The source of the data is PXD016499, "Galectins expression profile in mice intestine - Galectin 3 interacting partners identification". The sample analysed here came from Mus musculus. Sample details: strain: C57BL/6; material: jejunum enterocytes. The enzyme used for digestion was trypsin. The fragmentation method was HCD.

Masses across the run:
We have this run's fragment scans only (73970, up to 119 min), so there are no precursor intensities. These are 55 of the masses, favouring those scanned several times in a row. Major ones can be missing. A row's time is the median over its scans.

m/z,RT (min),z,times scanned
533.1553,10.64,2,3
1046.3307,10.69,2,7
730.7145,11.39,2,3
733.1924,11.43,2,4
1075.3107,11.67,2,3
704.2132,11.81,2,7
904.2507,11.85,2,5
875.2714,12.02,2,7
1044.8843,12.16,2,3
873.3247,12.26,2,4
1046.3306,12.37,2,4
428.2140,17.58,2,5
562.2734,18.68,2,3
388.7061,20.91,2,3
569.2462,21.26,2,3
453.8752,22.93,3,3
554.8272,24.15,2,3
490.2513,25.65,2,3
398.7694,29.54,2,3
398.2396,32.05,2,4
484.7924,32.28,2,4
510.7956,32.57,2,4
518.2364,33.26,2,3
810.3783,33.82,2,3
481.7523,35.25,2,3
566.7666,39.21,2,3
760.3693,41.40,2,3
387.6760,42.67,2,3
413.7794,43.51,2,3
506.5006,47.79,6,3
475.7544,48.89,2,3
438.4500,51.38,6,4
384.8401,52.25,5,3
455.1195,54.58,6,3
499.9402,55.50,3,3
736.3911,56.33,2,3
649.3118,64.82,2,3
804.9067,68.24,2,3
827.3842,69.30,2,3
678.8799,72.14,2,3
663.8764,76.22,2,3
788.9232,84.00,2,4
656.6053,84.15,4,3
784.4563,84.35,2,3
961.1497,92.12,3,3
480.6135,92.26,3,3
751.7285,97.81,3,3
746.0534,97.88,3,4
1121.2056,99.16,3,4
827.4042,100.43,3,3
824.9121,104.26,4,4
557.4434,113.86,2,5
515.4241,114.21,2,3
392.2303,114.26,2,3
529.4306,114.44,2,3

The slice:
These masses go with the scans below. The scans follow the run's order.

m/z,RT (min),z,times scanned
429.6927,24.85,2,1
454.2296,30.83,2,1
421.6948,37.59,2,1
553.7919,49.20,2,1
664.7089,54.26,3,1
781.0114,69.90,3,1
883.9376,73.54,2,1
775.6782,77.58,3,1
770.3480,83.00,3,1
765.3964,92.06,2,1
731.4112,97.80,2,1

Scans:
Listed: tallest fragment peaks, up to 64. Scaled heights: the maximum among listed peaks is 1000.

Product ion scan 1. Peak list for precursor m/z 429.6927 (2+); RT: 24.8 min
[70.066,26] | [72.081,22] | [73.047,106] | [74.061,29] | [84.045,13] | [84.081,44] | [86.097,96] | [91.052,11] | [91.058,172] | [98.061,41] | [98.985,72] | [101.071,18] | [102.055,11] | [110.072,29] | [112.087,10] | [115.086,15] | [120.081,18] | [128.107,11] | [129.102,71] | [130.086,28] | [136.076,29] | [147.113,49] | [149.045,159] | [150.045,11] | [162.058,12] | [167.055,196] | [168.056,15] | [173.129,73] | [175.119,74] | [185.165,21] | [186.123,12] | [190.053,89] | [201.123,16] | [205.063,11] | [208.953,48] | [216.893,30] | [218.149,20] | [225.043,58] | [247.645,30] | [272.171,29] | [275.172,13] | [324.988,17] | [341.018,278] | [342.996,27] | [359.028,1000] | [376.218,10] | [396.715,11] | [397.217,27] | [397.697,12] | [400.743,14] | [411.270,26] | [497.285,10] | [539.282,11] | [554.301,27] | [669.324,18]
Ranking: {"[Acetyl]-M[Oxidation]DGPQPR": "very likely"}
Fragment ions:
175.119  y1 +R
272.171  y2 +P
497.285  y4 +PQ
554.301  y5 +G
669.324  y6 +D
190.053  b1 +[Acetyl]-M[Oxidation]
162.058  a1
70.066  immonium P
84.045  immonium Q-NH3
101.071  immonium Q
112.087  immonium R-NH3

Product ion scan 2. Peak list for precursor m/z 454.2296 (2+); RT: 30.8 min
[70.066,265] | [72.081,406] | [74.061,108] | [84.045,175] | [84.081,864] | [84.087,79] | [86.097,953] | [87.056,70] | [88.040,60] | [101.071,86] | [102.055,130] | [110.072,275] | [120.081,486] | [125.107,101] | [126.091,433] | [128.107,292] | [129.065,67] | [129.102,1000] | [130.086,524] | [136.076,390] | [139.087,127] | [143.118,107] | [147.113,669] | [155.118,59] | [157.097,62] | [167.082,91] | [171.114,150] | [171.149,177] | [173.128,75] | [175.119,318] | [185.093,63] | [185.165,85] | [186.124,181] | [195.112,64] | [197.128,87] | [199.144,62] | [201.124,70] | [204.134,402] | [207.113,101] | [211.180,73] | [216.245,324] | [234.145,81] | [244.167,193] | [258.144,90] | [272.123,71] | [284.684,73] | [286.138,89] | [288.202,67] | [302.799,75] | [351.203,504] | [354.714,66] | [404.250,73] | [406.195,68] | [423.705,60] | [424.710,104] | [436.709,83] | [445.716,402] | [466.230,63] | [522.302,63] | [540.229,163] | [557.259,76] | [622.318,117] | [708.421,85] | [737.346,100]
Ranking: {"[Acetyl]-KDGVDFGK": "very likely"}
Fragment ions:
147.113  y1 +K
204.134  y2 +G
351.203  y3 +F
466.230  y4 +D
622.318  y6 +GV
737.346  y7 +D
171.114  b1 +[Acetyl]-K
286.138  b2 +D
557.259  b5 +GVD
129.102  y1-H2O
130.086  y1-NH3
186.124  y2-H2O
540.229  b5-NH3
143.118  a1
258.144  a2
445.716  prec-NH3 2+
272.123  int DGV
72.081  immonium V
84.081  immonium K-NH3
88.040  immonium D
120.081  immonium F

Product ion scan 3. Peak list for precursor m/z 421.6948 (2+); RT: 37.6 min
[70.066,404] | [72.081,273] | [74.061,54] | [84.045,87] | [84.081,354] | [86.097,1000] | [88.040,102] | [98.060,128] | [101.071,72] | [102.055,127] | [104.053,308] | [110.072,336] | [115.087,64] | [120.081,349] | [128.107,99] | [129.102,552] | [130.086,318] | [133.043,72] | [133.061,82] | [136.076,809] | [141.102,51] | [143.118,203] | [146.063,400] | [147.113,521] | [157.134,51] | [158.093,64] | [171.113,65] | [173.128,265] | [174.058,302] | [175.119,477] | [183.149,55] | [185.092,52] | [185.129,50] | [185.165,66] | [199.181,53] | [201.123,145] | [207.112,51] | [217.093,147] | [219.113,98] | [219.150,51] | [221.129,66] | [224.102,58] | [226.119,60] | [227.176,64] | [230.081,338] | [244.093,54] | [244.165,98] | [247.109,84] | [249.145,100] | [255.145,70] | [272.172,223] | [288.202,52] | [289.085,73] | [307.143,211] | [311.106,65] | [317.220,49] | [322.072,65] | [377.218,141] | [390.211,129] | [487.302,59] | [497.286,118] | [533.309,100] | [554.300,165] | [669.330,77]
Relative to scan 1, this peptide measures about 16.00 Da lighter. The peaks in common include scan 1's y1, y2, y4, y5 and y6. Shifted by that mass: that scan's b1 to 174.058.
Ranking: {"[Acetyl]-MDGPQPR": "near certain"}
Fragment ions:
175.119  y1 +R
272.172  y2 +P
497.286  y4 +PQ
249.145  y4 2+
554.300  y5 +G
669.330  y6 +D
174.058  b1 +[Acetyl]-M
289.085  b2 +D
158.093  y1-NH3
255.145  y2-NH3
146.063  a1
70.066  immonium P
84.045  immonium Q-NH3
88.040  immonium D
101.071  immonium Q
104.053  immonium M

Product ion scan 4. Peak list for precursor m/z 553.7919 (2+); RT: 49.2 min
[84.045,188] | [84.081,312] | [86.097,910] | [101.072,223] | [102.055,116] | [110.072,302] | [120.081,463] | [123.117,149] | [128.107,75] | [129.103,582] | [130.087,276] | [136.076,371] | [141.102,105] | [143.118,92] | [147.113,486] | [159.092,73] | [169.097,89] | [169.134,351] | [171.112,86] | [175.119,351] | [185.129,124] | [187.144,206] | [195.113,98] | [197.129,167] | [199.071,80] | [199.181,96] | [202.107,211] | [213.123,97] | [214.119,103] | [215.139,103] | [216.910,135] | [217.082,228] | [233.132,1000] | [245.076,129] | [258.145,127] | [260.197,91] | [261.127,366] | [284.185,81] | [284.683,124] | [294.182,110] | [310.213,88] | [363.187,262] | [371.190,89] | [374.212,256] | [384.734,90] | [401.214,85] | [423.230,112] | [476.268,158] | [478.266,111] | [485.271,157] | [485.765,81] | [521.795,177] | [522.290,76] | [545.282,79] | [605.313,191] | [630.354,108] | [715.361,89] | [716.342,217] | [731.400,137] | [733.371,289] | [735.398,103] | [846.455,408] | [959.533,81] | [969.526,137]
Ranking: {"M[Oxidation]LLQELSEK": "near certain"}
Fragment ions:
147.113  y1 +K
363.187  y3 +SE
476.268  y4 +L
605.313  y5 +E
733.371  y6 +Q
846.455  y7 +L
959.533  y8 +L
261.127  b2 +M[Oxidation]L
374.212  b3 +L
129.103  y1-H2O
130.087  y1-NH3
258.145  y2-H2O
715.361  y6-H2O
716.342  y6-NH3
197.129  b2-CH4SO
310.213  b3-CH4SO
233.132  a2
521.795  prec-CH4SO 2+
545.282  prec-NH3 2+
199.071  int SE-H2O
217.082  int SE
371.190  int LQE
84.045  immonium E-H2O
84.081  immonium K-NH3
86.097  immonium L/I
101.072  immonium Q
102.055  immonium E

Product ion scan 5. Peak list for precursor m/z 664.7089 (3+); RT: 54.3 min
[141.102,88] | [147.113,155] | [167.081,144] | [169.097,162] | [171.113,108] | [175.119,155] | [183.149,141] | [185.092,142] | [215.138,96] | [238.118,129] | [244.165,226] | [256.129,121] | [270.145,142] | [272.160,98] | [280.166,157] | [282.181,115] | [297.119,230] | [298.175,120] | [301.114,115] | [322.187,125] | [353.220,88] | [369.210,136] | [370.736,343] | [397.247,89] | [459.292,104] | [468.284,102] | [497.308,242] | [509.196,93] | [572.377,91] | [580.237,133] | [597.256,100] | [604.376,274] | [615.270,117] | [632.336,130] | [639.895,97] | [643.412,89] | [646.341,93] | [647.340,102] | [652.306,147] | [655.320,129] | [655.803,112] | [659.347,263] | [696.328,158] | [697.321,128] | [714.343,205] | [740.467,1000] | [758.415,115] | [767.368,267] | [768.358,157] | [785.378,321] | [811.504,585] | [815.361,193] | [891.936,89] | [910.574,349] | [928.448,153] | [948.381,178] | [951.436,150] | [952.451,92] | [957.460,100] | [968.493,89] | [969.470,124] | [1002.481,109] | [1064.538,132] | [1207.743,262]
Ranking: {"QGQETAVAPSLVAPALSKPK": "near certain"}
Fragment ions:
147.113  y1 +K
244.165  y2 +P
459.292  y4 +SK
572.377  y5 +L
643.412  y6 +A
740.467  y7 +P
370.736  y7 2+
811.504  y8 +A
910.574  y9 +V
1207.743  y12 +PSL
604.376  y12 2+
639.895  y13 2+ +A
615.270  b6
714.343  b7 +V
785.378  b8 +A
969.470  b10 +PS
397.247  y8-H2O 2+
297.119  b3-NH3
597.256  b6-H2O
696.328  b7-H2O
697.321  b7-NH3
767.368  b8-H2O
768.358  b8-NH3
1064.538  b11-H2O
141.102  int AP-CO
167.081  int PS-H2O
169.097  int AP
171.113  int AV
185.092  int PS
238.118  int APS-H2O
256.129  int APS
272.160  int TAV
280.166  int PSL-H2O
282.181  int PAL
298.175  int PSL
353.220  int APAL
369.210  int APSL
468.284  int PSLVA
497.308  int PALSK

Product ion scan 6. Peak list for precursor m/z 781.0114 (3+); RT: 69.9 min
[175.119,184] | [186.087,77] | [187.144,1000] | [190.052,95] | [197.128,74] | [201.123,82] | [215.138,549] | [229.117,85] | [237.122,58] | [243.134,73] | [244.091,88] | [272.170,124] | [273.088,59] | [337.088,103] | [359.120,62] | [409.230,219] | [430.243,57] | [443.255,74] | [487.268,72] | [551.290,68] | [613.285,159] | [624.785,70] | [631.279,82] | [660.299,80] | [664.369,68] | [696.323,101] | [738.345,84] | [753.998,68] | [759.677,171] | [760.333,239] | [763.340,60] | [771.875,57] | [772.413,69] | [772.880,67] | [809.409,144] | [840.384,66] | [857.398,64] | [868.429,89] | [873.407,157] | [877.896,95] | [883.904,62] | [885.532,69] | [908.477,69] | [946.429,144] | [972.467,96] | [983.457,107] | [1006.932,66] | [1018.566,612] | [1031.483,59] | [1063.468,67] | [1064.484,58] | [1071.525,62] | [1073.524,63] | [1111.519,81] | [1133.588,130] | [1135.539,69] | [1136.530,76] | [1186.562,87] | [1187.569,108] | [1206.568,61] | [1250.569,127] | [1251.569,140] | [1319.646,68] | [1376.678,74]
Ranking: {"[Acetyl]-M[Oxidation]M[Oxidation]IHGFQSSHQDFSFGPWK": "very likely"}
Fragment ions:
430.243  y3 +PWK
487.268  y4 +G
868.429  y7 +FSF
983.457  y8 +D
1111.519  y9 +Q
624.785  y10 2+ +H
877.896  y15 2+
946.429  y16 2+ +H
190.052  b1 +[Acetyl]-M[Oxidation]
337.088  b2 +M[Oxidation]
840.384  y14-H2O 2+
273.088  b2-CH4SO
759.677  prec-CH4SO 3+
Probably mixed in: TIIDMSSANGVDYVIM[Oxidation]GM[Oxidation]PHR (3+), giving y1 175.119, b2 215.138, y3 409.230, y5 613.285, y7 873.407, y8 972.467, y9 1135.539

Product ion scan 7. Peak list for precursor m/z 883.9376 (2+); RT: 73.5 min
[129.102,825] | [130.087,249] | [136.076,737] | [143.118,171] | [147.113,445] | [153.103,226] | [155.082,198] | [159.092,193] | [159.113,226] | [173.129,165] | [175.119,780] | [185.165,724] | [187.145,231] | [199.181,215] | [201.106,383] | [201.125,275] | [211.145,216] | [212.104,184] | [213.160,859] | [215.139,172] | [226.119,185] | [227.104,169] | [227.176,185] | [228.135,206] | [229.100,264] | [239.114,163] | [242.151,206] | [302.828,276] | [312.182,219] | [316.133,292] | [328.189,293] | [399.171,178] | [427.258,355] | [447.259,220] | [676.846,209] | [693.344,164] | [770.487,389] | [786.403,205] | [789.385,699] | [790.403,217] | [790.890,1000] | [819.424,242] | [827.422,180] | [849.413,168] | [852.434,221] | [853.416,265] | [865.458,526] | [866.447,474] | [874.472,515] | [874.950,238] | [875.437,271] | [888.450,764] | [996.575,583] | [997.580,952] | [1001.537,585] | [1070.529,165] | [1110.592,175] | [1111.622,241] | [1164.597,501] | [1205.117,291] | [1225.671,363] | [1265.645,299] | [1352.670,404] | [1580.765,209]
Ranking: {"SVPMSTYLVC[Carbamidomethyl]FAVHR": "near certain"}
Fragment ions:
175.119  y1 +R
312.182  y2 +H
789.385  y6
888.450  y7 +V
1001.537  y8 +L
1164.597  y9 +Y
1265.645  y10 +T
1352.670  y11 +S
676.846  y11 2+
1580.765  y13 +PM
790.890  y13 2+
159.113  a2
875.437  prec-NH3 2+
316.133  int PMS
136.076  immonium Y

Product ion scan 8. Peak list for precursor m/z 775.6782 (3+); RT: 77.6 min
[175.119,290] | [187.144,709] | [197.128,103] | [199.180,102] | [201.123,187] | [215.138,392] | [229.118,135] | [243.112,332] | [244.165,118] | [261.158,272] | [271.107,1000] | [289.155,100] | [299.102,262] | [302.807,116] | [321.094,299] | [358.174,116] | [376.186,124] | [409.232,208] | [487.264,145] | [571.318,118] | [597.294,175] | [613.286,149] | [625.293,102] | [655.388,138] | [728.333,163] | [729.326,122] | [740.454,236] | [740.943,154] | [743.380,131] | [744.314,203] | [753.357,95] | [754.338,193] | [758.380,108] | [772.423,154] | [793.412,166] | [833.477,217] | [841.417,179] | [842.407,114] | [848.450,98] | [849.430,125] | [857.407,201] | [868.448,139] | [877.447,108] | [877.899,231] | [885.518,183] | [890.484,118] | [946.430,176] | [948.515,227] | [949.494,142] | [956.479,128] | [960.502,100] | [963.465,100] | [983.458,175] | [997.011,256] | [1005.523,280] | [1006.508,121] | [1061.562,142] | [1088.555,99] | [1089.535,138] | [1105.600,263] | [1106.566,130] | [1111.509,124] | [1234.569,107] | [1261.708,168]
Compared with scan 6, the neutral mass is about 16.00 Da lighter. Shared peaks include that scan's y4, y7, y8, y9, y15 2+ and y16 2+. Shifted by that mass: that scan's b2 to 321.094.
Ranking: {"[Acetyl]-MM[Oxidation]IHGFQSSHQDFSFGPWK": "likely", "[Acetyl]-M[Oxidation]MIHGFQSSHQDFSFGPWK": "long shot"}
Fragment ions (best match):
487.264  y4
868.448  y7 +FSF
983.458  y8 +D
1111.509  y9 +Q
877.899  y15 2+
946.430  y16 2+ +H
321.094  b2 +[Acetyl]-MM[Oxidation]

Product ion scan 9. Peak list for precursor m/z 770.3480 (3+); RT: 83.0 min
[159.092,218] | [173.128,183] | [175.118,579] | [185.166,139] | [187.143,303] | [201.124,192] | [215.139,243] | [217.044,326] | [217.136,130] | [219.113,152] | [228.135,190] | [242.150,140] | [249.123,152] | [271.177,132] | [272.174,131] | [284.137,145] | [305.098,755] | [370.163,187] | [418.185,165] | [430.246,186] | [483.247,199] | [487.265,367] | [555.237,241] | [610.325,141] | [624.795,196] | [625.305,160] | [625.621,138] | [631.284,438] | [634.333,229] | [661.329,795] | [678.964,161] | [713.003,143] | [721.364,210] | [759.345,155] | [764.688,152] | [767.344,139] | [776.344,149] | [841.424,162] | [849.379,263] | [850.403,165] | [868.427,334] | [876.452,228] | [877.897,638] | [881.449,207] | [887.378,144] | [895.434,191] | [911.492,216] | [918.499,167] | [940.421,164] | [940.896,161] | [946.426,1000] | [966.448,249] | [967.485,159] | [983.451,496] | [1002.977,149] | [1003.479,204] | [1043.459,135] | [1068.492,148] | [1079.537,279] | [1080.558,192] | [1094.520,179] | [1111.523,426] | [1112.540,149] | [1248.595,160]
Relative to scan 6, the neutral mass is about 31.99 Da lighter. Recurring here: scan 6's y3, y4, y7, y8, y9, y10 2+, y15 2+ and y16 2+. Moved by the same mass: that scan's b2 to 305.098.
Ranking: {"[Acetyl]-MMIHGFQSSHQDFSFGPWK": "near certain"}
Fragment ions:
430.246  y3 +PWK
487.265  y4 +G
634.333  y5 +F
721.364  y6 +S
868.427  y7 +F
983.451  y8 +D
1111.523  y9 +Q
1248.595  y10 +H
624.795  y10 2+
849.379  y14 2+
877.897  y15 2+ +G
946.426  y16 2+ +H
631.284  y16 3+
1002.977  y17 2+ +I
1068.492  y18 2+ +M
305.098  b2 +[Acetyl]-MM
418.185  b3 +I
555.237  b4 +H
759.345  b6 +GF
887.378  b7 +Q
966.448  y8-NH3
767.344  y13-NH3 2+
1043.459  b9-H2O
284.137  int PW
159.092  immonium W
1003.479  y17 2+ isotope

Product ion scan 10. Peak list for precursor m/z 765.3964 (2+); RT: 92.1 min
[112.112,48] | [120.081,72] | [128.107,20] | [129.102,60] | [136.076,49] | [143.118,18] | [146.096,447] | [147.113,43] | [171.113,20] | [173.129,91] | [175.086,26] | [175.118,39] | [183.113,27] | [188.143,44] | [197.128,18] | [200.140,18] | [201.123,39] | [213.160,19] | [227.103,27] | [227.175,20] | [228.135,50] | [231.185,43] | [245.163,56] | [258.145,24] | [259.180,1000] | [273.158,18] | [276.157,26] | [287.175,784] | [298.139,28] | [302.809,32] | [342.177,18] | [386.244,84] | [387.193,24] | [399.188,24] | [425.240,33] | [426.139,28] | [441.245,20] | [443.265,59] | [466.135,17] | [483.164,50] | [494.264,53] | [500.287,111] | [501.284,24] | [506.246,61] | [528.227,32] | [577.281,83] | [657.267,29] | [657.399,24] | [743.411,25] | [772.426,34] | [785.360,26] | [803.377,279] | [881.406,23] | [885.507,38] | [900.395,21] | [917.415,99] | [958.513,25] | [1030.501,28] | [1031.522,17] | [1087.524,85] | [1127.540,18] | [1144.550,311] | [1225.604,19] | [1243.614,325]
Ranking: {"[Delta:H(2)C(2)]-IFVGGLNPEATEEK": "very likely"}
Fragment ions:
147.113  y1 +K
276.157  y2 +E
506.246  y4 +TE
577.281  y5 +A
803.377  y7 +PE
917.415  y8 +N
1030.501  y9 +L
1087.524  y10 +G
1144.550  y11 +G
1243.614  y12 +V
287.175  b2 +[Delta:H(2)C(2)]-IF
386.244  b3 +V
443.265  b4 +G
500.287  b5 +G
129.102  y1-H2O
258.145  y2-H2O
387.193  y3-H2O
785.360  y7-H2O
900.395  y8-NH3
1225.604  y12-H2O
112.112  a1
259.180  a2
143.118  int GL-CO
171.113  int GL
200.140  int LN-CO
227.103  int PE
228.135  int LN
298.139  int PEA
342.177  int GGLN
399.188  int PEAT
528.227  int PEATE
120.081  immonium F

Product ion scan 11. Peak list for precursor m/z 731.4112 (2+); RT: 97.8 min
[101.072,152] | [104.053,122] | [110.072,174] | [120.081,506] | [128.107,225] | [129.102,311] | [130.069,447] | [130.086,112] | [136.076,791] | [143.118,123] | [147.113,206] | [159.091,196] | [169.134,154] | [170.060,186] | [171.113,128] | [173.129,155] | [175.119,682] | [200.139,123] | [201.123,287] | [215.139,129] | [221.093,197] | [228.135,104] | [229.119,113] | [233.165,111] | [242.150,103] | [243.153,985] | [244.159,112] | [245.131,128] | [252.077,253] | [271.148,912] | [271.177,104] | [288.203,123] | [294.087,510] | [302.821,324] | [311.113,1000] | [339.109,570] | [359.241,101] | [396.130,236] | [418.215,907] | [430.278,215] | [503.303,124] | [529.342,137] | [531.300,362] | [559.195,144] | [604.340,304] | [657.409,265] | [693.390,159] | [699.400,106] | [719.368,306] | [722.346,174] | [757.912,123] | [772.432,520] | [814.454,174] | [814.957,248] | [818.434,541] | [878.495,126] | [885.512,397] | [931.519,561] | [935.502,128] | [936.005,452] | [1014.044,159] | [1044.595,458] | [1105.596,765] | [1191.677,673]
Ranking: no confident match

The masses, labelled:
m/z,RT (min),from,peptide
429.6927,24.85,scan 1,[Acetyl]-M[Oxidation]DGPQPR
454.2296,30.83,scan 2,[Acetyl]-KDGVDFGK
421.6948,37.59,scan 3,[Acetyl]-MDGPQPR
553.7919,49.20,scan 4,M[Oxidation]LLQELSEK
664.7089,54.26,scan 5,QGQETAVAPSLVAPALSKPK
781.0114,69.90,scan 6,[Acetyl]-M[Oxidation]M[Oxidation]IHGFQSSHQDFSFGPWK
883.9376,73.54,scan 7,SVPMSTYLVC[Carbamidomethyl]FAVHR
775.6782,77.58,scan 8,[Acetyl]-MM[Oxidation]IHGFQSSHQDFSFGPWK (site uncertain)
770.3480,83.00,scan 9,[Acetyl]-MMIHGFQSSHQDFSFGPWK
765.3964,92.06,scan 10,[Delta:H(2)C(2)]-IFVGGLNPEATEEK
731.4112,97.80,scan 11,unknown